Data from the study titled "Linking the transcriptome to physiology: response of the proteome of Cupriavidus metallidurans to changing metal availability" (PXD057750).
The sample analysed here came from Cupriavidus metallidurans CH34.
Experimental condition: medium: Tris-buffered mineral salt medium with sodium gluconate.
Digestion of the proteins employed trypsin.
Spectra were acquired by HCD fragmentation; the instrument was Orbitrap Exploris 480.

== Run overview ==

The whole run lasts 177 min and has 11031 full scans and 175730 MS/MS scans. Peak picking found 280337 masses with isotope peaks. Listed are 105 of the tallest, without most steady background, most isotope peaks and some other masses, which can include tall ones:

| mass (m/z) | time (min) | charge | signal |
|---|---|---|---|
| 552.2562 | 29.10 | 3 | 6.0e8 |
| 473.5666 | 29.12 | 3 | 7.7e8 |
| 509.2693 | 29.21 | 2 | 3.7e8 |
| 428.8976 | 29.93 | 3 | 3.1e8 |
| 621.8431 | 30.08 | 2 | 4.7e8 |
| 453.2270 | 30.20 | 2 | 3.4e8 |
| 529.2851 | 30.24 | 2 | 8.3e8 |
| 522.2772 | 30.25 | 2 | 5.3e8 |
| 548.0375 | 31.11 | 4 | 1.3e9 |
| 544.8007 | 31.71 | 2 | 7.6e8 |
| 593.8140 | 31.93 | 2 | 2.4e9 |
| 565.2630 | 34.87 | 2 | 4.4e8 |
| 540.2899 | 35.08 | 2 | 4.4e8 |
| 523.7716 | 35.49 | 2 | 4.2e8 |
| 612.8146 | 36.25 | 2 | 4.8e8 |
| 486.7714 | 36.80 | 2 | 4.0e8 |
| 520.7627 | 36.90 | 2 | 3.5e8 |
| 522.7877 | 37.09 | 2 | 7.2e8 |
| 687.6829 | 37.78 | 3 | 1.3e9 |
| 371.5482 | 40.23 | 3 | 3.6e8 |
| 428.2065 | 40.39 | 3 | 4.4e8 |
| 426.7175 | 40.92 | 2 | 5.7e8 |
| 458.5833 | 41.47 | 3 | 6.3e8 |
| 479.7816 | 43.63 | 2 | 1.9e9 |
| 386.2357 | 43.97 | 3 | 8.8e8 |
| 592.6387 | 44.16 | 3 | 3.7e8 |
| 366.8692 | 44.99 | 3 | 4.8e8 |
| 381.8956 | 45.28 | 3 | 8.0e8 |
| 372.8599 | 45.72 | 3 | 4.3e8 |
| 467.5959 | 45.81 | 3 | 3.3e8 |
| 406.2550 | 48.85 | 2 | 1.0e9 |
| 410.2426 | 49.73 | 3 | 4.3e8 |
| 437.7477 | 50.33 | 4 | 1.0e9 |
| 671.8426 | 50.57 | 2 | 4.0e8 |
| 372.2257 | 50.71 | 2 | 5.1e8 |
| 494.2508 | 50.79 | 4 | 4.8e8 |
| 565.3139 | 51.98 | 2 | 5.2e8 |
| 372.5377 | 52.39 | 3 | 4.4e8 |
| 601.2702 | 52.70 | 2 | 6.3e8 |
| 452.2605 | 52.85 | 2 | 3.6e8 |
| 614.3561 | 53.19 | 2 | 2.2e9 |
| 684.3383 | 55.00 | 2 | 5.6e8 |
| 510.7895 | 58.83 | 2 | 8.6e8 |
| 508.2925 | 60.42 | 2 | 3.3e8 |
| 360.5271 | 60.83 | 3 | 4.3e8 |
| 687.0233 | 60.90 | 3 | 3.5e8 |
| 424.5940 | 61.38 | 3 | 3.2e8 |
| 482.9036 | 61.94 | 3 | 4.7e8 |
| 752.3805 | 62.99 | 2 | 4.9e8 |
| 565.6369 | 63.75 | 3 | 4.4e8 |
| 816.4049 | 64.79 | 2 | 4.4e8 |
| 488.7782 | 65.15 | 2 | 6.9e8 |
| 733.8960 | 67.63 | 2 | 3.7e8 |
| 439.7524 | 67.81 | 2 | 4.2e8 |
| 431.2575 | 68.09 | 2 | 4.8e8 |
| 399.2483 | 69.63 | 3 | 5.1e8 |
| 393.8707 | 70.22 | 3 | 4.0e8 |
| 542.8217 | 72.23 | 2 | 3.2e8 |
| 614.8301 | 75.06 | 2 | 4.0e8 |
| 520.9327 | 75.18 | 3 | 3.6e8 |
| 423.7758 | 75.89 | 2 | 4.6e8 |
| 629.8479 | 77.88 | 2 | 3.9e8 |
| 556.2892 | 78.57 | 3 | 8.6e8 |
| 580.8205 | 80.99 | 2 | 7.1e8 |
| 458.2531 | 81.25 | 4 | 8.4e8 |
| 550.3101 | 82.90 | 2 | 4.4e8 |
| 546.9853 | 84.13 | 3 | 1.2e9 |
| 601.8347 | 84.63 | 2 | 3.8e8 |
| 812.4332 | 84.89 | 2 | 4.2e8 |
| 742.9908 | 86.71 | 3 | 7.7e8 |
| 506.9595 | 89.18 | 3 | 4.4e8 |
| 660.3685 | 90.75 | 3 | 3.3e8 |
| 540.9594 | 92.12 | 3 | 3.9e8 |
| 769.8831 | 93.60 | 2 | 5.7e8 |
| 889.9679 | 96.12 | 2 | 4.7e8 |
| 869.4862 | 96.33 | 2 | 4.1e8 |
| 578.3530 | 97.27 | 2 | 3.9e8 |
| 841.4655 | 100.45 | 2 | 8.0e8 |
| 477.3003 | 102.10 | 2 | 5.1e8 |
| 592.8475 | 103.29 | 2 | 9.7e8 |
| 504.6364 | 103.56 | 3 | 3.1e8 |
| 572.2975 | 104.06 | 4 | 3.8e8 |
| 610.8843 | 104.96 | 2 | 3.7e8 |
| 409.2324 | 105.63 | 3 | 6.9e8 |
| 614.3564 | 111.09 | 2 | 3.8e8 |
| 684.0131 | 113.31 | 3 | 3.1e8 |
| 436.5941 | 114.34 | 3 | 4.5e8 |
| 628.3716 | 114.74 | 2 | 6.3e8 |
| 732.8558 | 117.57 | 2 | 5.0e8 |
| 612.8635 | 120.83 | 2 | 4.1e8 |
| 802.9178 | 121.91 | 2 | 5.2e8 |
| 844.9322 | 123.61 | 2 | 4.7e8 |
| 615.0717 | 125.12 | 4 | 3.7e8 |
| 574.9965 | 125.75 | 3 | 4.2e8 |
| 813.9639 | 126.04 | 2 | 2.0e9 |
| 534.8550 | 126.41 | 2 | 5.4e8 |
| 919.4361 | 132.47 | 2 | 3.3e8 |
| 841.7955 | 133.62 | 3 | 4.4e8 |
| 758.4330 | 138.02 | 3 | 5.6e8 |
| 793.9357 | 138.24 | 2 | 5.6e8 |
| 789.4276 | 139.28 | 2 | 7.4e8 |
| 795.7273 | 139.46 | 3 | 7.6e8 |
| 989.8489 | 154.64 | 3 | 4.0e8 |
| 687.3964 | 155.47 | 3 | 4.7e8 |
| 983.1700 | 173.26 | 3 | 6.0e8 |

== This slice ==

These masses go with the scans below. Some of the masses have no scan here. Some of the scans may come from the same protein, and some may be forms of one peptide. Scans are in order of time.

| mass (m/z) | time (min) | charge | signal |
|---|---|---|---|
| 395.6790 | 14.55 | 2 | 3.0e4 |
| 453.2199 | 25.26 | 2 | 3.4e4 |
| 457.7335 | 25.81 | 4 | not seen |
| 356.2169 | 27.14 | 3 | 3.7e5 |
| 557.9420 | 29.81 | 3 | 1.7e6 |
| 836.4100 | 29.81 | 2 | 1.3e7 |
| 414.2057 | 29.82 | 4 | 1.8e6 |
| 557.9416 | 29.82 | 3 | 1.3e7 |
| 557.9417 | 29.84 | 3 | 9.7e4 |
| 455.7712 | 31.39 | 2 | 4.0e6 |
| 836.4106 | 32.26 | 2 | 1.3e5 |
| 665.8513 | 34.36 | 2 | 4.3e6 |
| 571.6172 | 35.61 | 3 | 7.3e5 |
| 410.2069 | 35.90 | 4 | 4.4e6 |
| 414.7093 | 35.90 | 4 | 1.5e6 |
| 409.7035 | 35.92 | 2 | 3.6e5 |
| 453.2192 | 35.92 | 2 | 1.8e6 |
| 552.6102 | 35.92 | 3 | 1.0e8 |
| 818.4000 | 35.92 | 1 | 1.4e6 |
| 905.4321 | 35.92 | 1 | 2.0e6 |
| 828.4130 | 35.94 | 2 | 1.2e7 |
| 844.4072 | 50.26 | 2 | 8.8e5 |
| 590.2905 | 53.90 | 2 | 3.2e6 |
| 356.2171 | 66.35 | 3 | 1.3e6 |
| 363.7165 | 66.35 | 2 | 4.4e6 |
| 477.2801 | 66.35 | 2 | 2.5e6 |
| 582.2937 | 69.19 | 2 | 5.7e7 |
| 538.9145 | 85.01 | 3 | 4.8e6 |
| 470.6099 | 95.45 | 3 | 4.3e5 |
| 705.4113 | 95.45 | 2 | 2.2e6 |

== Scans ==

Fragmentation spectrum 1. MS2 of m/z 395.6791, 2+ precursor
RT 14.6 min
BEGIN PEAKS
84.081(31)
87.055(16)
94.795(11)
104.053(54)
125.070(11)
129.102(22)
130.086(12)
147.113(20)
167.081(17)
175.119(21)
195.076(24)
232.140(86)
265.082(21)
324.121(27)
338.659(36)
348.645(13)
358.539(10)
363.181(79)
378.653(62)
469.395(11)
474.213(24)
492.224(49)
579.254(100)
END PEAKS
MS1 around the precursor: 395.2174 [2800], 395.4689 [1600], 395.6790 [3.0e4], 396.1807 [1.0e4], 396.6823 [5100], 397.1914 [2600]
Assigned peaks: 175.12 = y1 +R; 232.14 = y2 +G; 363.18 = y3 +M; 492.22 = y4 +E; 579.25 = y5 +S; 338.66 = y6^2 +P; 474.21 = y4-H2O; 195.08 = b2-NH3; 87.06 = a1; 104.05 = imm. M
Possible sequences:
* NPSEMGR - 99%
Source protein: Succinate--CoA ligase [ADP-forming] subunit alpha (sucD, Q1LR70)

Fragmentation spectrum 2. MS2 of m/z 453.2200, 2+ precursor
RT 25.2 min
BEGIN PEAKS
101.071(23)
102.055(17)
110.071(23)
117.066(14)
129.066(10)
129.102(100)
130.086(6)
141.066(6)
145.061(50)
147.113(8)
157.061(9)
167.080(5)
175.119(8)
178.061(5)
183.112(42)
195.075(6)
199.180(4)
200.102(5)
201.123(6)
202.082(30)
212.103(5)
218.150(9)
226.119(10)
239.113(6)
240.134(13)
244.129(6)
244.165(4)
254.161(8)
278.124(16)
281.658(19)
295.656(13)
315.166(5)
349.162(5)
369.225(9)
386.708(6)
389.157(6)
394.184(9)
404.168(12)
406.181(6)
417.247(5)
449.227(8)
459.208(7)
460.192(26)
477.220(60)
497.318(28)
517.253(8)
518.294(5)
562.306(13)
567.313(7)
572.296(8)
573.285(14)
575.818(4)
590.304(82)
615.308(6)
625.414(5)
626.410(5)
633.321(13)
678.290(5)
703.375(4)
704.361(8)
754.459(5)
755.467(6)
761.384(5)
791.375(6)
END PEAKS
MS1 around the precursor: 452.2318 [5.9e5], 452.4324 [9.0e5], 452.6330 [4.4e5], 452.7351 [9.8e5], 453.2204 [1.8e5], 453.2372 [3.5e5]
Assigned peaks: 147.11 = y1 +K; 218.15 = y2 +A; 417.25 = y4 +AQ; 518.29 = y5 +T; 633.32 = y6 +D; 704.36 = y7 +A; 761.38 = y8 +G; 145.06 = b2 +SG; 202.08 = b3 +G; 129.10 = y1-H2O; 130.09 = y1-NH3; 201.12 = y2-NH3; 615.31 = y6-H2O; 117.07 = a2; 101.07 = imm. Q
Possible sequences:
* SGGADTAQAK - 99%
Source protein: Succinate--CoA ligase [ADP-forming] subunit alpha (sucD, Q1LR70)

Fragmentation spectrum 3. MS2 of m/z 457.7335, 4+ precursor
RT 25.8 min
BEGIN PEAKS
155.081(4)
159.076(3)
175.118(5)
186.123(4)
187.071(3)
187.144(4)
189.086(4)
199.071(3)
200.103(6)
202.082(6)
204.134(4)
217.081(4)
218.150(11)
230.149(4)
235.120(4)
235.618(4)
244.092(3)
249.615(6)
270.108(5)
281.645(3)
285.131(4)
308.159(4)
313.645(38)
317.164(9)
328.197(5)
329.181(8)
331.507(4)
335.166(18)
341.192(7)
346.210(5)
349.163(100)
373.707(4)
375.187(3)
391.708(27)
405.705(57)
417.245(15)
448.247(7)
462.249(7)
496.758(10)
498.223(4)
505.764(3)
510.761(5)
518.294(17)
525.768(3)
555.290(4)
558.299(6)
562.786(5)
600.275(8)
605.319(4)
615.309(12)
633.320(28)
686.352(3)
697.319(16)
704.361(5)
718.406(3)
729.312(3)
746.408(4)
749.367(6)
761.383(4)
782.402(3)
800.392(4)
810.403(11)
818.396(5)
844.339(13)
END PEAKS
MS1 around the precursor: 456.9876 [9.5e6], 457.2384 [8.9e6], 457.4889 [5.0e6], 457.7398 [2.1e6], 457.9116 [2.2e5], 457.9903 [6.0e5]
Compared with scan 2, this peptide measures about 922.48 Da heavier. Shared peaks include scan 2's y2, y4, y5, y6, y7 and y8.
Assigned peaks: 218.15 = y2 +AK; 346.21 = y3 +Q; 417.25 = y4 +A; 518.29 = y5 +T; 633.32 = y6 +D; 317.16 = y6^2; 704.36 = y7 +A; 761.38 = y8 +G; 818.40 = y9 +G; 498.22 = b4; 249.62 = b4^2; 285.13 = b5^2 +A; 313.65 = b6^2 +G; 697.32 = b7 +A; 349.16 = b7^2; 810.40 = b8 +L; 405.71 = b8^2; 462.25 = b9^2 +I; 505.76 = b10^2 +S; 562.79 = b12^2 +GG; 328.20 = y3-H2O; 329.18 = y3-NH3; 615.31 = y6-H2O; 308.16 = y6-H2O^2; 686.35 = y7-H2O; 800.39 = y9-H2O; 746.41 = b8-CH4SO; 496.76 = b10-H2O^2; 159.08 = internal AD-CO; 187.07 = internal AD; 189.09 = internal DT-CO; 199.07 = internal DT-H2O; 200.10 = internal AQ; 202.08 = internal SGG; 217.08 = internal DT; 244.09 = internal GAD
Possible sequences:
* RM[Oxidation]GHAGALISGGADTAQAK - 99%
Source protein: Succinate--CoA ligase [ADP-forming] subunit alpha (sucD, Q1LR70)

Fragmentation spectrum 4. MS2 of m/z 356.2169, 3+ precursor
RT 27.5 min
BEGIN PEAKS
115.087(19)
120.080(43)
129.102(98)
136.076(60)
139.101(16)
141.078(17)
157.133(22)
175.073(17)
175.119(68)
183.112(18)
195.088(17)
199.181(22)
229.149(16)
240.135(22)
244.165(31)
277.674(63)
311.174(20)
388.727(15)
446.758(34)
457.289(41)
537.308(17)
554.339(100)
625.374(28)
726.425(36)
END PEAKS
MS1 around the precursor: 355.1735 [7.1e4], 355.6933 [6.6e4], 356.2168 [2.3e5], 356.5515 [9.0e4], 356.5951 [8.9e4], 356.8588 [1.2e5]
Assigned peaks: 175.12 = y1 +R; 457.29 = y4 +PGK; 229.15 = y4^2; 554.34 = y5 +P; 277.67 = y5^2; 625.37 = y6 +A; 726.43 = y7 +T; 446.76 = b10^2; 537.31 = y5-NH3; 157.13 = a2
Possible sequences:
* IAGVTAPPGKR - 99%
Source protein: Succinate--CoA ligase [ADP-forming] subunit alpha (sucD, Q1LR70)

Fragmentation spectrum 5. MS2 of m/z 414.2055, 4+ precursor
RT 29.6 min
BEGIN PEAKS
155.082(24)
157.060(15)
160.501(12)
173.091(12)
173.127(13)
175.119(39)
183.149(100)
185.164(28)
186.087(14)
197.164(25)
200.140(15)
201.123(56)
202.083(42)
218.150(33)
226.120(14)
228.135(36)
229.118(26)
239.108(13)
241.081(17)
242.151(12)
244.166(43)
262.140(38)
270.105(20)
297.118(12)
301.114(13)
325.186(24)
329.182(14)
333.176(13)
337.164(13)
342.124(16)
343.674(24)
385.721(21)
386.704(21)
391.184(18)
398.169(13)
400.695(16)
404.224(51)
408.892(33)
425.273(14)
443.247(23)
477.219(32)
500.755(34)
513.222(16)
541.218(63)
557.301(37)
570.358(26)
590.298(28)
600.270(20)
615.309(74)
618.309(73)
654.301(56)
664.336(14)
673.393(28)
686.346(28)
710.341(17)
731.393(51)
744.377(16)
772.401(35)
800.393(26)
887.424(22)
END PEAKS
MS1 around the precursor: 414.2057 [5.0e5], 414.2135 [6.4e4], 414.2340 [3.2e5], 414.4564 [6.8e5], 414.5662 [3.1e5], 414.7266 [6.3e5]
Assigned peaks: 218.15 = y2 +AK; 615.31 = y6; 686.35 = y7 +A; 343.67 = y7^2; 800.39 = y9 +GG; 400.70 = y9^2; 887.42 = y10 +S; 500.76 = y11^2 +I; 557.30 = y12^2 +L; 342.12 = b3 +M[Oxidation]GH; 541.22 = b6 +AGA; 654.30 = b7 +L; 200.14 = y2-H2O; 201.12 = y2-NH3; 329.18 = y3-NH3; 477.22 = b6-CH4SO; 513.22 = a6; 186.09 = internal GGA; 202.08 = internal SGG; 242.15 = internal GAL; 301.11 = internal GGAD; 337.16 = internal HAGA; 398.17 = internal DT[Dehydrated]AQ
Possible sequences:
* M[Oxidation]GHAGALISGGADT[Dehydrated]AQAK - 25%
* M[Oxidation]GHAGALISGGAD[Dehydrated]TAQAK - 15%
Same sequence; the site is what is uncertain.
Source protein: Succinate--CoA ligase [ADP-forming] subunit alpha (sucD, Q1LR70), if the peptide is right

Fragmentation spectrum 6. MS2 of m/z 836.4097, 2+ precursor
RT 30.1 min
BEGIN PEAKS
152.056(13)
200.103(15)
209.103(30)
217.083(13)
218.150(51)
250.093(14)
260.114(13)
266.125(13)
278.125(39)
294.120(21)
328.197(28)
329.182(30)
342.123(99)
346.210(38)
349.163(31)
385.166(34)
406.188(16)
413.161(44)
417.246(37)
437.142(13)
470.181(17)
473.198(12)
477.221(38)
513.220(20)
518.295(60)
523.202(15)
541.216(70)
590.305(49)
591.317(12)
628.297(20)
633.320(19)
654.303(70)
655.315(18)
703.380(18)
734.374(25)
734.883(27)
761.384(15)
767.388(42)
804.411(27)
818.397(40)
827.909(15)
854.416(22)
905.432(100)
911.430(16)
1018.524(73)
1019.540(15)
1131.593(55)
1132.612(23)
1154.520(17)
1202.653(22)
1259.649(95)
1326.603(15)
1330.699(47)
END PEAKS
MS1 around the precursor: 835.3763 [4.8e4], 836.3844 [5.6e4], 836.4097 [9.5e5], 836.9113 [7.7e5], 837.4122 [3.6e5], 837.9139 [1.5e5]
Compared with scan 3, the neutral mass is about 156.10 Da lighter. The peaks in common include that scan's y2, y3, y4, y5, y6, y8 and y9. Moved by the same mass: that scan's b4 to 342.12 (b3 here), b7 to 541.22 (b6 here), b8 to 654.30 (b7 here).
Assigned peaks: 218.15 = y2 +AK; 346.21 = y3 +Q; 417.25 = y4 +A; 518.30 = y5 +T; 633.32 = y6 +D; 761.38 = y8 +GA; 818.40 = y9 +G; 905.43 = y10 +S; 1018.52 = y11 +I; 1131.59 = y12 +L; 1202.65 = y13 +A; 1259.65 = y14 +G; 1330.70 = y15 +A; 734.37 = y16^2 +H; 342.12 = b3 +M[Oxidation]GH; 413.16 = b4 +A; 470.18 = b5 +G; 541.22 = b6 +A; 654.30 = b7 +L; 767.39 = b8 +I; 854.42 = b9 +S; 911.43 = b10 +G; 1154.52 = b13 +GAD; 628.30 = b14^2 +T; 1326.60 = b15 +A; 328.20 = y3-H2O; 329.18 = y3-NH3; 278.13 = b3-CH4SO; 349.16 = b4-CH4SO; 477.22 = b6-CH4SO; 523.20 = b6-H2O; 590.31 = b7-CH4SO; 385.17 = a4; 513.22 = a6; 804.41 = precursor-CH4SO^2; 827.91 = precursor-NH3^2; 200.10 = internal AQ; 209.10 = internal HA; 217.08 = internal DT; 266.13 = internal GHA; 734.88 = y16^2 M+1
Possible sequences:
* M[Oxidation]GHAGALISGGADTAQAK - 98%
Source protein: Succinate--CoA ligase [ADP-forming] subunit alpha (sucD, Q1LR70)

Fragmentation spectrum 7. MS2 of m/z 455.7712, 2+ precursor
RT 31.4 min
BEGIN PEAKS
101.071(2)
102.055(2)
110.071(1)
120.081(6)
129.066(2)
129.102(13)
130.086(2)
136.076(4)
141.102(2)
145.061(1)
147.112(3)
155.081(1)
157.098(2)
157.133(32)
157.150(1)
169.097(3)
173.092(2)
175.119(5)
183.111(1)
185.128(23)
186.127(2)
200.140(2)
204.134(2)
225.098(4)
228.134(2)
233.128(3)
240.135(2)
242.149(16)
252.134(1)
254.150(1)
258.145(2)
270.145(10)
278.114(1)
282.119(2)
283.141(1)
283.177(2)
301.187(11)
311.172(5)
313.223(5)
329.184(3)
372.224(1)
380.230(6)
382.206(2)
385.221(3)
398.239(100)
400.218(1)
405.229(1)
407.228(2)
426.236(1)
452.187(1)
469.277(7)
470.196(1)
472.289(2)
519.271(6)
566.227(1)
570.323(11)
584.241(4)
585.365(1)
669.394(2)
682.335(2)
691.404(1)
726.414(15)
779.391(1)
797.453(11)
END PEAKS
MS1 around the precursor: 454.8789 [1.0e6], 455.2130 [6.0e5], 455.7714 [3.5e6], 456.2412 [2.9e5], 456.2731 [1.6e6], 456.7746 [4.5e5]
Relative to scan 4, the neutral mass is about 156.10 Da lighter. Shifted by that mass: scan 4's y4 to 301.19 (y3 here), y5 to 398.24 (y4 here), y6 to 469.28 (y5 here), y7 to 570.32 (y6 here).
Assigned peaks: 147.11 = y1 +K; 204.13 = y2 +G; 301.19 = y3 +P; 398.24 = y4 +P; 469.28 = y5 +A; 570.32 = y6 +T; 669.39 = y7 +V; 726.41 = y8 +G; 797.45 = y9 +A; 185.13 = b2 +IA; 242.15 = b3 +G; 129.10 = y1-H2O; 130.09 = y1-NH3; 283.18 = y3-H2O; 380.23 = y4-H2O; 157.13 = a2; 101.07 = internal AG-CO; 129.07 = internal AG; 141.10 = internal AP-CO; 155.08 = internal PG; 157.10 = internal GV; 169.10 = internal AP; 173.09 = internal TA; 228.13 = internal AGV; 240.14 = internal GVT-H2O; 252.13 = internal PPG; 258.15 = internal GVT; 270.15 = internal TAP; 329.18 = internal AGVT
Possible sequences:
* IAGVTAPPGK - 99%
Source protein: Succinate--CoA ligase [ADP-forming] subunit alpha (sucD, Q1LR70)

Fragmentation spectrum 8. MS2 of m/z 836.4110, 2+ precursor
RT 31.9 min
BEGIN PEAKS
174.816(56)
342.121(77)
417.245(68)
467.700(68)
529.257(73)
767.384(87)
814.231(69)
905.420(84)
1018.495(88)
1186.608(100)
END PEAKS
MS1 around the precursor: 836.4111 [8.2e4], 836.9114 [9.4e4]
The same precursor as scan 6, but 2 min later. The peaks in common include scan 6's b3, b8, y4 and y10.
Assigned peaks: 417.25 = y4; 905.42 = y10; 342.12 = b3 +M[Oxidation]GH; 767.38 = b8
Possible sequences:
* M[Oxidation]GHAGALISGGADTAQAK - 60%
Source protein: Succinate--CoA ligase [ADP-forming] subunit alpha (sucD, Q1LR70), if the peptide is right

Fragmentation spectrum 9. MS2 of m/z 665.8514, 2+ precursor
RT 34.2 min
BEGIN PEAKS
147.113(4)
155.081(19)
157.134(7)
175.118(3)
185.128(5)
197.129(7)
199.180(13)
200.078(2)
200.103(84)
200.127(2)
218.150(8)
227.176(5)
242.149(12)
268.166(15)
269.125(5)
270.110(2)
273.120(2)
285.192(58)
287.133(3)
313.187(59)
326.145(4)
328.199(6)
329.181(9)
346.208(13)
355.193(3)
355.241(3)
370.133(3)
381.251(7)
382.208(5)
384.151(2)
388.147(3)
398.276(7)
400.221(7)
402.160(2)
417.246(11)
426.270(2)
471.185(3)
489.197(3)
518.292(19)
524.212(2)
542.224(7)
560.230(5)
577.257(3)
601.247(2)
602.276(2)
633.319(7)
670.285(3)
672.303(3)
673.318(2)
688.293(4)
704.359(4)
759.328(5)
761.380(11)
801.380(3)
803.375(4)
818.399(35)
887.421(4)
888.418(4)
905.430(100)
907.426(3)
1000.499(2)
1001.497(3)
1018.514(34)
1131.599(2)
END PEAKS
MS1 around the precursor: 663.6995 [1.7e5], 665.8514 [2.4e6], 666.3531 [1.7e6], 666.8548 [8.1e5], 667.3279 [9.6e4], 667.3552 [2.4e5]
Compared with scan 2, this peptide measures about 425.26 Da heavier. The peaks in common include that scan's y1, y2, y4, y5, y6, y7 and y8.
Assigned peaks: 147.11 = y1 +K; 218.15 = y2 +A; 346.21 = y3 +Q; 417.25 = y4 +A; 518.29 = y5 +T; 633.32 = y6 +D; 704.36 = y7 +A; 761.38 = y8 +G; 818.40 = y9 +G; 905.43 = y10 +S; 1018.51 = y11 +I; 1131.60 = y12 +L; 200.10 = b3 +AGA; 313.19 = b4 +L; 426.27 = b5 +I; 328.20 = y3-H2O; 329.18 = y3-NH3; 400.22 = y4-NH3; 801.38 = y9-NH3; 887.42 = y10-H2O; 1000.50 = y11-H2O; 1001.50 = y11-NH3; 285.19 = a4; 398.28 = a5; 157.13 = internal AL-CO; 185.13 = internal AL; 199.18 = internal LI-CO; 227.18 = internal LI; 242.15 = internal GAL; 273.12 = internal SGGA; 888.42 = y10-H2O M+1
Possible sequences:
* AGALISGGADTAQAK - 99%
Source protein: Succinate--CoA ligase [ADP-forming] subunit alpha (sucD, Q1LR70)

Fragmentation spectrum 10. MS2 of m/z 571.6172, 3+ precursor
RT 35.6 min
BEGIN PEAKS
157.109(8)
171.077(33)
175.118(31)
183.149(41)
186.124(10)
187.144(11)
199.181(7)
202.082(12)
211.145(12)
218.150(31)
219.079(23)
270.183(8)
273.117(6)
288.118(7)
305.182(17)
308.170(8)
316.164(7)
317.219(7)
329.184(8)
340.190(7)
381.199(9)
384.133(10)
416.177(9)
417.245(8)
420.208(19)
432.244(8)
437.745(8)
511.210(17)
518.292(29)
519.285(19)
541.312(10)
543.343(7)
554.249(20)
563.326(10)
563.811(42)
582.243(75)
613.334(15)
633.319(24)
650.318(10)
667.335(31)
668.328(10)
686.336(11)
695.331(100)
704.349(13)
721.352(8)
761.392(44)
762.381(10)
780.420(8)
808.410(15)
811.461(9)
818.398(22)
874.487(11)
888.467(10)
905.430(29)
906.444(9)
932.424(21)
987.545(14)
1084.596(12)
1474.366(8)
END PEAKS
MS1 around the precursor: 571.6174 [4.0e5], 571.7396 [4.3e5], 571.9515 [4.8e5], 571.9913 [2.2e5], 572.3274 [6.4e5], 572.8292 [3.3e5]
Against scan 6, this peptide measures about 41.02 Da heavier. Shared peaks include scan 6's y2, y4, y5, y6, y9 and y10. Moved by the same mass: scan 6's b5 to 511.21, b6 to 582.24, b7 to 695.33, b8 to 808.41.
Assigned peaks: 218.15 = y2 +AK; 417.25 = y4 +AQ; 518.29 = y5 +T; 633.32 = y6 +D; 704.35 = y7 +A; 381.20 = y8^2 +G; 818.40 = y9 +G; 905.43 = y10 +S; 511.21 = b5; 582.24 = b6 +A; 695.33 = b7 +L; 808.41 = b8 +I; 329.18 = y3-NH3; 686.34 = y7-H2O; 554.25 = a6; 667.34 = a7; 780.42 = a8; 202.08 = internal SGG; 273.12 = internal SGGA; 288.12 = internal ADT; 416.18 = internal DTAQ
Possible sequences:
* [Carbamidomethyl]-MGHAGALISGGADTAQAK - 50%
* MGH[Carbamidomethyl]AGALISGGADTAQAK - 20%
Same sequence; the site is what is uncertain.
Source protein: Succinate--CoA ligase [ADP-forming] subunit alpha (sucD, Q1LR70), if the peptide is right

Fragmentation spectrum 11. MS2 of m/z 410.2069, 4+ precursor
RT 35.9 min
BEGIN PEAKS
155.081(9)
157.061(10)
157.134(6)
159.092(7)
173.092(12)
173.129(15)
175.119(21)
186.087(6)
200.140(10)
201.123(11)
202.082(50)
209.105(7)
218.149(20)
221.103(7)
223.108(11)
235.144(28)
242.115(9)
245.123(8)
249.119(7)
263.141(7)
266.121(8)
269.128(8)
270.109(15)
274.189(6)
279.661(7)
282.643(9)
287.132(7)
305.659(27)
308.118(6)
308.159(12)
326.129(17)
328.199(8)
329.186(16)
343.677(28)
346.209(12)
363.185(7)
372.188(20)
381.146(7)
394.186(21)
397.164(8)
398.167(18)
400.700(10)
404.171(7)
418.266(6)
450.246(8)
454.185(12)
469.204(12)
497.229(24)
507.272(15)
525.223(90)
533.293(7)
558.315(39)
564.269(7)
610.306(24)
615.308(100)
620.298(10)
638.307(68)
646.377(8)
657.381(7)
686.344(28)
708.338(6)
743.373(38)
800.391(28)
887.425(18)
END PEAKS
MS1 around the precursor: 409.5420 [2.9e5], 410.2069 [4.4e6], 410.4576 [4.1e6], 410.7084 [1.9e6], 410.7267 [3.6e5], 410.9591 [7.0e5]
Assigned peaks: 218.15 = y2 +AK; 346.21 = y3 +Q; 615.31 = y6 +DT[Dehydrated]A; 308.16 = y6^2; 686.34 = y7 +A; 343.68 = y7^2; 743.37 = y8 +G; 372.19 = y8^2; 800.39 = y9 +G; 400.70 = y9^2; 887.43 = y10 +S; 326.13 = b3 +MGH; 397.16 = b4 +A; 454.19 = b5 +G; 525.22 = b6 +A; 638.31 = b7 +L; 200.14 = y2-H2O; 201.12 = y2-NH3; 328.20 = y3-H2O; 329.19 = y3-NH3; 363.19 = y8-H2O^2; 308.12 = b3-H2O; 620.30 = b7-H2O; 497.23 = a6; 155.08 = internal T[Dehydrated]A; 186.09 = internal GGA; 202.08 = internal SGG; 209.11 = internal HA; 270.11 = internal ADT[Dehydrated]; 398.17 = internal DT[Dehydrated]AQ
Possible sequences:
* MGHAGALISGGADT[Dehydrated]AQAK - 55%
* MGHAGALISGGAD[Dehydrated]TAQAK - 35%
Same sequence; the site is what is uncertain.
Source protein: Succinate--CoA ligase [ADP-forming] subunit alpha (sucD, Q1LR70)

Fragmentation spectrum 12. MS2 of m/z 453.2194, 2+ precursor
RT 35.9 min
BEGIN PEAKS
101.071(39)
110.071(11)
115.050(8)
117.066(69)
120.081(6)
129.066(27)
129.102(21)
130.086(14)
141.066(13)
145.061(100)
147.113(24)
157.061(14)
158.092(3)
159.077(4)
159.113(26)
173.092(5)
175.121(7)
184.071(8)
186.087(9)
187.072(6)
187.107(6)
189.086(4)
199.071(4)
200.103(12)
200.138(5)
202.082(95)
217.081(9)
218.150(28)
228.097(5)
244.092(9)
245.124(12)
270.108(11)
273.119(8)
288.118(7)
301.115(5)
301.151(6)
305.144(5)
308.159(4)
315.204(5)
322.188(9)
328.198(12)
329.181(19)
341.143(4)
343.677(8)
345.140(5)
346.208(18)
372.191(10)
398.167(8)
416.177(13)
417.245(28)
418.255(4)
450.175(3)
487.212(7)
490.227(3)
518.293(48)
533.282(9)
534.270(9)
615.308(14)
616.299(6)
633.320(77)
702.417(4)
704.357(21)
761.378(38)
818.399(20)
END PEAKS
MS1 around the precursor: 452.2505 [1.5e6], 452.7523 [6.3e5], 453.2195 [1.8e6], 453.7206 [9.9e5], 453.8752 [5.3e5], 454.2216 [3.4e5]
The same precursor as scan 2, but 11 min later. Shared peaks include that scan's b3, y1, y2, y4, y5, y6, y7 and y8.
Assigned peaks: 147.11 = y1 +K; 218.15 = y2 +A; 346.21 = y3 +Q; 417.25 = y4 +A; 518.29 = y5 +T; 633.32 = y6 +D; 704.36 = y7 +A; 761.38 = y8 +G; 818.40 = y9 +G; 145.06 = b2 +SG; 202.08 = b3 +G; 273.12 = b4 +A; 129.10 = y1-H2O; 130.09 = y1-NH3; 200.14 = y2-H2O; 328.20 = y3-H2O; 329.18 = y3-NH3; 615.31 = y6-H2O; 616.30 = y6-NH3; 308.16 = y6-H2O^2; 343.68 = y7-H2O^2; 372.19 = y8-H2O^2; 184.07 = b3-H2O; 117.07 = a2; 245.12 = a4; 115.05 = internal GG; 129.07 = internal GA; 159.08 = internal AD-CO; 173.09 = internal TA; 186.09 = internal GGA; 187.07 = internal AD; 189.09 = internal DT-CO; 199.07 = internal DT-H2O; 200.10 = internal AQ; 217.08 = internal DT; 244.09 = internal GAD; 270.11 = internal ADT-H2O; 288.12 = internal ADT; 301.12 = internal GGAD; 301.15 = internal TAQ; 345.14 = internal GADT; 416.18 = internal DTAQ; 101.07 = imm. Q
Possible sequences:
* SGGADTAQAK - 99%
Source protein: Succinate--CoA ligase [ADP-forming] subunit alpha (sucD, Q1LR70)

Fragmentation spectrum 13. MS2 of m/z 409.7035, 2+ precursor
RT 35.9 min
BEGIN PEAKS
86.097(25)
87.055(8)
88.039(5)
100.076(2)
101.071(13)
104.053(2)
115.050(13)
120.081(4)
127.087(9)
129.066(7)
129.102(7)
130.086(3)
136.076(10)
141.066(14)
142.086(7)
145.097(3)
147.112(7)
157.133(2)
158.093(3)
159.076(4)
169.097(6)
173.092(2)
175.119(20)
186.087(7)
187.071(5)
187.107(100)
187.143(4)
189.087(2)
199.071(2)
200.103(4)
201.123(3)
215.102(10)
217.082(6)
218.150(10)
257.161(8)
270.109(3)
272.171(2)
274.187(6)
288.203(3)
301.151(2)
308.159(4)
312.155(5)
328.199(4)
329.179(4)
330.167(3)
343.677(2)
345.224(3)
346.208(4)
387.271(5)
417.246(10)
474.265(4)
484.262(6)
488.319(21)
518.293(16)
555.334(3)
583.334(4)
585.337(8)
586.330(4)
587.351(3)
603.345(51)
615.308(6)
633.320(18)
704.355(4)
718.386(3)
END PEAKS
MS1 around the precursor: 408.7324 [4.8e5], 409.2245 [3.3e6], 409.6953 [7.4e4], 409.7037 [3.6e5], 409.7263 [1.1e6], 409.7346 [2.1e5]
Against scan 12, this peptide measures about 87.03 Da lighter. The two peak together, so the shorter may have broken off the longer in the ion source. Shared peaks include scan 12's y1, y2, y3, y4, y5, y6 and y7. Shifted by that mass: scan 12's b3 to 115.05 (b2 here), b4 to 186.09 (b3 here).
Assigned peaks: 147.11 = y1 +K; 218.15 = y2 +A; 346.21 = y3 +Q; 417.25 = y4 +A; 518.29 = y5 +T; 633.32 = y6 +D; 704.36 = y7 +A; 115.05 = b2 +GG; 186.09 = b3 +A; 129.10 = y1-H2O; 130.09 = y1-NH3; 201.12 = y2-NH3; 328.20 = y3-H2O; 329.18 = y3-NH3; 615.31 = y6-H2O; 308.16 = y6-H2O^2; 343.68 = y7-H2O^2; 87.06 = a2; 158.09 = a3; 301.15 = internal TAQ; 88.04 = imm. D; 101.07 = imm. Q
Possible sequences:
* GGADTAQAK - 99%
Source protein: Succinate--CoA ligase [ADP-forming] subunit alpha (sucD, Q1LR70)

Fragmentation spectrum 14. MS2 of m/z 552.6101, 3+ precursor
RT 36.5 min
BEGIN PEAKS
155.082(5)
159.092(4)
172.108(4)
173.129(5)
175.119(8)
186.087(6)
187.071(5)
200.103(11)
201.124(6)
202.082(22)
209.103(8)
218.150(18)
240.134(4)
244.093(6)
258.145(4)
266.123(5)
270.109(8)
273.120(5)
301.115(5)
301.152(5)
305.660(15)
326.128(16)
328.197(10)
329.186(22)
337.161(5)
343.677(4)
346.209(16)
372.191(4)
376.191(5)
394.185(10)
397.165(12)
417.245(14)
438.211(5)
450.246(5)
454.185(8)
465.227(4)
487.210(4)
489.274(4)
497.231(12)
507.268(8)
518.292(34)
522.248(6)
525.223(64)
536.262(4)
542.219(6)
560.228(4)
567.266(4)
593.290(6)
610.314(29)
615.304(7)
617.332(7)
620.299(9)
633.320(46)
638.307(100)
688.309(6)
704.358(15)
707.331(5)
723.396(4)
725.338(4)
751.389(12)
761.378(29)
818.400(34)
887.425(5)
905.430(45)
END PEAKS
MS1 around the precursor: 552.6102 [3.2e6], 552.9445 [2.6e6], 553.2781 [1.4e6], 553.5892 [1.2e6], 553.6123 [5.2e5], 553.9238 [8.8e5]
Compared with scan 6, the neutral mass is about 16.00 Da lighter. Shared peaks include that scan's y2, y3, y4, y5, y6, y8, y9 and y10. Moved by the same mass: that scan's b3 to 326.13, b4 to 397.17, b5 to 454.19, b6 to 525.22, b7 to 638.31.
Assigned peaks: 218.15 = y2 +AK; 346.21 = y3 +Q; 417.25 = y4 +A; 518.29 = y5 +T; 633.32 = y6 +D; 704.36 = y7 +A; 761.38 = y8 +G; 818.40 = y9 +G; 905.43 = y10 +S; 326.13 = b3 +MGH; 397.17 = b4 +A; 454.19 = b5 +G; 525.22 = b6 +A; 638.31 = b7 +L; 751.39 = b8 +I; 201.12 = y2-NH3; 328.20 = y3-H2O; 615.30 = y6-H2O; 343.68 = y7-H2O^2; 372.19 = y8-H2O^2; 887.43 = y10-H2O; 497.23 = a6; 610.31 = a7; 723.40 = a8; 172.11 = internal AQ-CO; 186.09 = internal GGA; 187.07 = internal AD; 200.10 = internal AQ; 202.08 = internal SGG; 209.10 = internal HA; 240.13 = internal ISG-H2O; 244.09 = internal GAD; 258.15 = internal ISG; 266.12 = internal GHA; 273.12 = internal SGGA; 301.12 = internal GGAD; 301.15 = internal TAQ; 337.16 = internal HAGA
Possible sequences:
* MGHAGALISGGADTAQAK - 99%
Source protein: Succinate--CoA ligase [ADP-forming] subunit alpha (sucD, Q1LR70)

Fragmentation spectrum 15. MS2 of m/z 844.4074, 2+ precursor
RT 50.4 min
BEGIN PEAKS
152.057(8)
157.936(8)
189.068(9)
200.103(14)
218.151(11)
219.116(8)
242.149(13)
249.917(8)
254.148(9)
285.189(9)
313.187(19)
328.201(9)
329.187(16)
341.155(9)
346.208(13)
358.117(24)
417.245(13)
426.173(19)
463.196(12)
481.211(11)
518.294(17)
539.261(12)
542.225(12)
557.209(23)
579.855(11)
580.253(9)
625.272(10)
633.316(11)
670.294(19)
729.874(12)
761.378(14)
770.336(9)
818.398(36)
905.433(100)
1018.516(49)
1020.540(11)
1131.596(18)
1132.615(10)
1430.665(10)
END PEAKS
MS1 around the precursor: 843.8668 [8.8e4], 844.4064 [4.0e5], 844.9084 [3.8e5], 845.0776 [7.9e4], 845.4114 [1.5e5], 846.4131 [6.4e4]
Relative to scan 6, this peptide measures about 16.00 Da heavier. Recurring here: that scan's y4, y5, y6, y8, y9, y10, y11 and y12. Shifted by that mass: scan 6's b3 to 358.12, b6 to 557.21, b7 to 670.29.
Assigned peaks: 218.15 = y2 +AK; 346.21 = y3 +Q; 417.25 = y4 +A; 518.29 = y5 +T; 633.32 = y6 +D; 761.38 = y8 +GA; 818.40 = y9 +G; 905.43 = y10 +S; 1018.52 = y11 +I; 1131.60 = y12 +L; 358.12 = b3 +M[Oxidation]GH[Oxidation]; 557.21 = b6 +AGA; 670.29 = b7 +L; 200.10 = internal AQ; 242.15 = internal GAL; 313.19 = internal AGAL
Possible sequences:
* M[Oxidation]GH[Oxidation]AGALISGGADTAQAK - 75%
Source protein: Succinate--CoA ligase [ADP-forming] subunit alpha (sucD, Q1LR70), if the peptide is right

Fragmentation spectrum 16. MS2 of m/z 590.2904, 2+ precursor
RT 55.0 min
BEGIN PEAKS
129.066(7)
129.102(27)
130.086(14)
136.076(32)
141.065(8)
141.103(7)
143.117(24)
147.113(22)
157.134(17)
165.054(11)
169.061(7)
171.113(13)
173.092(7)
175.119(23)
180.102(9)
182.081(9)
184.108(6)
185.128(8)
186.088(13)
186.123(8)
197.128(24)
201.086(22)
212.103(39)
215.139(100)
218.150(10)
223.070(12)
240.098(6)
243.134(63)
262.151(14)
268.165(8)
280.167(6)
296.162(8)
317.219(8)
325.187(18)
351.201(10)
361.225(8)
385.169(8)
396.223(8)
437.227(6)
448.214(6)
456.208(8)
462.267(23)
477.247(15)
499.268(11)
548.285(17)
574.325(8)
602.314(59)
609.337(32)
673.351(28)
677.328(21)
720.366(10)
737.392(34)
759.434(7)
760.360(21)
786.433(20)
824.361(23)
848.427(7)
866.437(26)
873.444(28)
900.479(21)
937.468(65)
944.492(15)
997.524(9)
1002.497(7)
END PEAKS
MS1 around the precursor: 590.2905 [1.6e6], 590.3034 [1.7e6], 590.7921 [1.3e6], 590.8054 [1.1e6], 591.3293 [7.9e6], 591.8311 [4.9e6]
Assigned peaks: 147.11 = y1 +K; 317.22 = y3 +GI; 477.25 = y4 +C[Carbamidomethyl]; 548.29 = y5 +A; 677.33 = y6 +E; 824.36 = y7 +M[Oxidation]; 243.13 = b2 +LE; 129.10 = y1-H2O; 130.09 = y1-NH3; 760.36 = y7-CH4SO; 873.44 = y8-CH4SO; 1002.50 = y9-CH4SO; 215.14 = a2
Possible sequences:
* LEIM[Oxidation]EAC[Carbamidomethyl]GIK - 99%
Source protein: Succinate--CoA ligase [ADP-forming] subunit alpha (sucD, Q1LR70)

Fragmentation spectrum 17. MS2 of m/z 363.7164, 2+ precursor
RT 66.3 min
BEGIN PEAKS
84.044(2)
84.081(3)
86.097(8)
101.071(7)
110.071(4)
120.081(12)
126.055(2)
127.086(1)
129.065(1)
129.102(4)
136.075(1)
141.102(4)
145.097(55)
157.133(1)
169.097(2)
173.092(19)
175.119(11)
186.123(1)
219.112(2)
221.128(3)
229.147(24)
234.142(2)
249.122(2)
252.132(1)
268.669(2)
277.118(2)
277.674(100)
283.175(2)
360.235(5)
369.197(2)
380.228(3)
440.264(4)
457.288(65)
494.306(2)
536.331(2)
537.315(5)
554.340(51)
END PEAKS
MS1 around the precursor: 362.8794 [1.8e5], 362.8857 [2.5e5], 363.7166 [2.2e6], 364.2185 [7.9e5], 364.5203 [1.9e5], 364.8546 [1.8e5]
Compared with scan 4, the neutral mass is about 340.21 Da lighter. The peaks in common include scan 4's y1, y4, y4^2, y5 and y5^2.
Assigned peaks: 175.12 = y1 +R; 360.24 = y3 +GK; 457.29 = y4 +P; 229.15 = y4^2; 554.34 = y5 +P; 277.67 = y5^2; 173.09 = b2 +TA; 440.26 = y4-NH3; 537.32 = y5-NH3; 252.13 = b3-H2O; 145.10 = a2; 141.10 = internal AP-CO; 169.10 = internal AP; 186.12 = internal GK; 283.18 = internal PGK; 380.23 = internal PPGK; 84.08 = imm. K-NH3
Possible sequences:
* TAPPGKR - 95%
Source protein: Succinate--CoA ligase [ADP-forming] subunit alpha (sucD, Q1LR70)

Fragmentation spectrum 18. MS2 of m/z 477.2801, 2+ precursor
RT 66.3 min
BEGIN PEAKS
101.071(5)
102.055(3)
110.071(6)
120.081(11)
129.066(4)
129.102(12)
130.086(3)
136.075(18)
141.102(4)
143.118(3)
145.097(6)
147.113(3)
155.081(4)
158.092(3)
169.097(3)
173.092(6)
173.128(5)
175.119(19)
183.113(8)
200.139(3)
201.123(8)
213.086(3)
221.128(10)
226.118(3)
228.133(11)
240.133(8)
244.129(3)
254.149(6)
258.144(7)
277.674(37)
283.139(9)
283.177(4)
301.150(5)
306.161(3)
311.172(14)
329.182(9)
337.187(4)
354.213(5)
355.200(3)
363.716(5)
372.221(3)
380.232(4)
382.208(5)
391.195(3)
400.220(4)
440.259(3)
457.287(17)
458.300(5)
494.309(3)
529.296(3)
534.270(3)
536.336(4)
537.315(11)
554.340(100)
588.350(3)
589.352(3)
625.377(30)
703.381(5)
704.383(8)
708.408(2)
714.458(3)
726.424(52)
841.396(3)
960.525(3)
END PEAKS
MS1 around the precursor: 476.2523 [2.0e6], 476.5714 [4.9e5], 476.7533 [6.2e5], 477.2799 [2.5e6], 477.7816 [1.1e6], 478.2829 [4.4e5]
Against scan 4, the neutral mass is about 113.08 Da lighter. Recurring here: scan 4's y1, y4, y5, y5^2, y6 and y7.
Assigned peaks: 175.12 = y1 +R; 457.29 = y4 +PGK; 554.34 = y5 +P; 277.67 = y5^2; 625.38 = y6 +A; 726.42 = y7 +T; 363.72 = y7^2; 129.07 = b2 +AG; 228.13 = b3 +V; 329.18 = b4 +T; 400.22 = b5 +A; 158.09 = y1-NH3; 440.26 = y4-NH3; 537.32 = y5-NH3; 708.41 = y7-H2O; 355.20 = y7-NH3^2; 311.17 = b4-H2O; 382.21 = b5-H2O; 101.07 = a2; 200.14 = a3; 372.22 = a5; 141.10 = internal AP-CO; 145.10 = internal TA-CO; 155.08 = internal PG; 169.10 = internal AP; 173.09 = internal TA; 173.13 = internal VT-CO; 183.11 = internal VT-H2O; 201.12 = internal VT; 240.13 = internal GVT-H2O; 258.14 = internal GVT; 283.18 = internal PGK
Possible sequences:
* AGVTAPPGKR - 99%
Source protein: Succinate--CoA ligase [ADP-forming] subunit alpha (sucD, Q1LR70)

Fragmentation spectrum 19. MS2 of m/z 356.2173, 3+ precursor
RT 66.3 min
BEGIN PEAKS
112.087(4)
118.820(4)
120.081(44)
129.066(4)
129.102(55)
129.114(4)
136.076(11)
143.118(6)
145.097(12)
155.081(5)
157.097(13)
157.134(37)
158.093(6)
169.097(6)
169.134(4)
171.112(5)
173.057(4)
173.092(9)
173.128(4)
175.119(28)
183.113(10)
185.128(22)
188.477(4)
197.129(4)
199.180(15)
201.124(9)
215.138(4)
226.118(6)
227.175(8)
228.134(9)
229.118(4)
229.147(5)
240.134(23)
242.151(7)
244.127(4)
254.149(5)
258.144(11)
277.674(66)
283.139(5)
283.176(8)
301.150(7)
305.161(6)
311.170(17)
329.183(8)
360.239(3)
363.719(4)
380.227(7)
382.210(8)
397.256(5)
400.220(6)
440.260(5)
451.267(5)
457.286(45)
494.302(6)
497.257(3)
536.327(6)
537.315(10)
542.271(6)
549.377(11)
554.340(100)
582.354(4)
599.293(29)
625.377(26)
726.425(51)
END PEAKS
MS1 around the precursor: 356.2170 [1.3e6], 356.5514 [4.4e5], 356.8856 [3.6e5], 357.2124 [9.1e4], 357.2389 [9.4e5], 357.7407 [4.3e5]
The same precursor as scan 4, but 39 min later. Recurring here: scan 4's y1, y4, y4^2, y5, y5^2, y6 and y7.
Assigned peaks: 175.12 = y1 +R; 360.24 = y3 +GK; 457.29 = y4 +P; 229.15 = y4^2; 554.34 = y5 +P; 277.67 = y5^2; 625.38 = y6 +A; 726.43 = y7 +T; 363.72 = y7^2; 185.13 = b2 +IA; 242.15 = b3 +G; 158.09 = y1-NH3; 440.26 = y4-NH3; 537.32 = y5-NH3; 157.13 = a2; 129.07 = internal AG; 129.10 = internal GV-CO; 145.10 = internal TA-CO; 155.08 = internal PG; 157.10 = internal GV; 169.10 = internal AP; 173.09 = internal TA; 173.13 = internal VT-CO; 183.11 = internal VT-H2O; 201.12 = internal VT; 228.13 = internal AGV; 240.13 = internal GVT-H2O; 258.14 = internal GVT; 283.18 = internal PGK; 329.18 = internal AGVT; 380.23 = internal PPGK; 112.09 = imm. R-NH3; 129.11 = imm. R
Possible sequences:
* IAGVTAPPGKR - 99%
Source protein: Succinate--CoA ligase [ADP-forming] subunit alpha (sucD, Q1LR70)

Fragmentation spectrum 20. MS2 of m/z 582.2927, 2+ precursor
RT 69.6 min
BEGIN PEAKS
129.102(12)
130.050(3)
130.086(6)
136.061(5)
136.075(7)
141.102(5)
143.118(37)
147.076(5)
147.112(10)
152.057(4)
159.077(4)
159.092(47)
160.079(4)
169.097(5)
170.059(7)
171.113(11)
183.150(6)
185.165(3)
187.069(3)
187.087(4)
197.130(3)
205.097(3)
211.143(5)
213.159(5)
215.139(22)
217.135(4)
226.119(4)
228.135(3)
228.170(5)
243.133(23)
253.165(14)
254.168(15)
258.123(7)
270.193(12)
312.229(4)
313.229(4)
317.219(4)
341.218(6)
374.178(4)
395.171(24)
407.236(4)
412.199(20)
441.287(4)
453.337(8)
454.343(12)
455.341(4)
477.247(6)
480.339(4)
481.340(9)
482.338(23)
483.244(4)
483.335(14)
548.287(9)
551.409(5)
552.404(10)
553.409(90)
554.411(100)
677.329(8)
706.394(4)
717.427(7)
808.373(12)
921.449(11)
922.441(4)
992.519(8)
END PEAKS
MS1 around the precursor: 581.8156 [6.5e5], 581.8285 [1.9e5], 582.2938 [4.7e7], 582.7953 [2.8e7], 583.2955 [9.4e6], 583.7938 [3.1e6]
Against scan 16, this peptide measures about 16.00 Da lighter. Recurring here: that scan's b2, y1, y3, y4, y5 and y6. Moved by the same mass: that scan's y7 to 808.37.
Assigned peaks: 147.11 = y1 +K; 317.22 = y3 +GI; 477.25 = y4 +C[Carbamidomethyl]; 548.29 = y5 +A; 677.33 = y6 +E; 808.37 = y7 +M; 921.45 = y8 +I; 243.13 = b2 +LE; 129.10 = y1-H2O; 130.09 = y1-NH3; 215.14 = a2
Possible sequences:
* LEIMEAC[Carbamidomethyl]GIK - 99%
Source protein: Succinate--CoA ligase [ADP-forming] subunit alpha (sucD, Q1LR70)

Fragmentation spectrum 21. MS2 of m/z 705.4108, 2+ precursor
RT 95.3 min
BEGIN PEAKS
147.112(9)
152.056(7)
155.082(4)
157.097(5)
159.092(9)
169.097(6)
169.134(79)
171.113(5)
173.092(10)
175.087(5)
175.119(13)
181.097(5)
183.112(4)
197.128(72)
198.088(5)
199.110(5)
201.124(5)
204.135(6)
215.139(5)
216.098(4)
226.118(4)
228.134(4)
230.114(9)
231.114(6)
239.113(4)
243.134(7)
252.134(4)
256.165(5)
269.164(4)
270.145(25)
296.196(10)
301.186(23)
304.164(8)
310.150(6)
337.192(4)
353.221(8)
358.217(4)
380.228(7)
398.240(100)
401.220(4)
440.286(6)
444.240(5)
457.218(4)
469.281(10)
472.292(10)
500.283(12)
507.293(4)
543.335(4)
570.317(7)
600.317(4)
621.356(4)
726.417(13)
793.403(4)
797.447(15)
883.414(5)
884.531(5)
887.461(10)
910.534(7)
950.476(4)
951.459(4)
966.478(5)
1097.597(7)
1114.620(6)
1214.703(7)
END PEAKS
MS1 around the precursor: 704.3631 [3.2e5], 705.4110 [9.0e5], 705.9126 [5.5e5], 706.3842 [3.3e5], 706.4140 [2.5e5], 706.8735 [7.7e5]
Against scan 7, this peptide measures about 499.28 Da heavier. The peaks in common include that scan's y1, y2, y3, y4, y5, y6, y8 and y9.
Assigned peaks: 147.11 = y1 +K; 204.14 = y2 +G; 301.19 = y3 +P; 398.24 = y4 +P; 469.28 = y5 +A; 570.32 = y6 +T; 726.42 = y8 +GV; 797.45 = y9 +A; 910.53 = y10 +I; 1114.62 = y12 +GF; 197.13 = b2 +PV; 296.20 = b3 +V; 353.22 = b4 +G; 500.28 = b5 +F; 380.23 = y4-H2O; 1097.60 = y12-NH3; 169.13 = a2; 472.29 = a5; 155.08 = internal PG; 157.10 = internal VG; 169.10 = internal AP; 173.09 = internal TA; 183.11 = internal VT-H2O; 201.12 = internal VT; 228.13 = internal AGV; 252.13 = internal PPG; 256.17 = internal VVG; 270.15 = internal TAP; 304.16 = internal VGF
Possible sequences:
* PVVGFIAGVTAPPGK - 99%
Source protein: Succinate--CoA ligase [ADP-forming] subunit alpha (sucD, Q1LR70)

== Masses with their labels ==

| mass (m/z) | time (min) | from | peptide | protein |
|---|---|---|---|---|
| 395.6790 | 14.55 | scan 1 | NPSEMGR | sucD |
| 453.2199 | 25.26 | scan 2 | SGGADTAQAK | sucD |
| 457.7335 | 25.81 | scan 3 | RM[Oxidation]GHAGALISGGADTAQAK | sucD |
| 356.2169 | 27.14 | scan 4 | IAGVTAPPGKR | sucD |
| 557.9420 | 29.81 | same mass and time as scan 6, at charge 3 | M[Oxidation]GHAGALISGGADTAQAK | sucD |
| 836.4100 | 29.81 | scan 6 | M[Oxidation]GHAGALISGGADTAQAK | sucD |
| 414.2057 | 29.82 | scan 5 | M[Oxidation]GHAGALISGGADT[Dehydrated]AQAK (only a guess) | sucD, if the peptide is right |
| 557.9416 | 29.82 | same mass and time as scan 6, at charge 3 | M[Oxidation]GHAGALISGGADTAQAK | sucD |
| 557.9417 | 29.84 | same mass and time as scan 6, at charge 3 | M[Oxidation]GHAGALISGGADTAQAK | sucD |
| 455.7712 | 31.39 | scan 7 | IAGVTAPPGK | sucD |
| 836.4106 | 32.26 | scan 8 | M[Oxidation]GHAGALISGGADTAQAK (uncertain) | sucD, if the peptide is right |
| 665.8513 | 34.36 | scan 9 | AGALISGGADTAQAK | sucD |
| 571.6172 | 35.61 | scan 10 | [Carbamidomethyl]-MGHAGALISGGADTAQAK (uncertain) | sucD, if the peptide is right |
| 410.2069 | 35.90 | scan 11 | MGHAGALISGGADT[Dehydrated]AQAK (site uncertain) | sucD |
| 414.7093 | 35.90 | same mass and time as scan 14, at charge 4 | MGHAGALISGGADTAQAK | sucD |
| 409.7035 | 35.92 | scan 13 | GGADTAQAK | sucD |
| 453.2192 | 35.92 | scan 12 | SGGADTAQAK | sucD |
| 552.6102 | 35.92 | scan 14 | MGHAGALISGGADTAQAK | sucD |
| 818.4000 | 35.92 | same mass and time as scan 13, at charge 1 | GGADTAQAK | sucD |
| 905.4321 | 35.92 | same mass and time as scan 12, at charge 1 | SGGADTAQAK | sucD |
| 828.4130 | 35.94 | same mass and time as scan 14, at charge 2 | MGHAGALISGGADTAQAK | sucD |
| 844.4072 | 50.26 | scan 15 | M[Oxidation]GH[Oxidation]AGALISGGADTAQAK (uncertain) | sucD, if the peptide is right |
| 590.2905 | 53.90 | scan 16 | LEIM[Oxidation]EAC[Carbamidomethyl]GIK | sucD |
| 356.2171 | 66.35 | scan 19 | IAGVTAPPGKR | sucD |
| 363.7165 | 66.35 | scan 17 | TAPPGKR | sucD |
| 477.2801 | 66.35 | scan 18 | AGVTAPPGKR | sucD |
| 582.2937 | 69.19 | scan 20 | LEIMEAC[Carbamidomethyl]GIK | sucD |
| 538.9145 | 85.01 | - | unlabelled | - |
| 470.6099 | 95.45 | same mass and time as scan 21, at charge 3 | PVVGFIAGVTAPPGK | sucD |
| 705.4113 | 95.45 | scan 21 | PVVGFIAGVTAPPGK | sucD |

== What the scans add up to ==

- Scans 1, 2, 3, 4, 6, 7, 9, 11, 12, 13, 14, 16, 17, 18, 19, 20 and 21: 12 peptides of Succinate--CoA ligase [ADP-forming] subunit alpha (sucD, Q1LR70). These scans cover residues 234-277 and 281-287 of its 293 residues. Scans 5, 8, 10 and 15 may belong here too.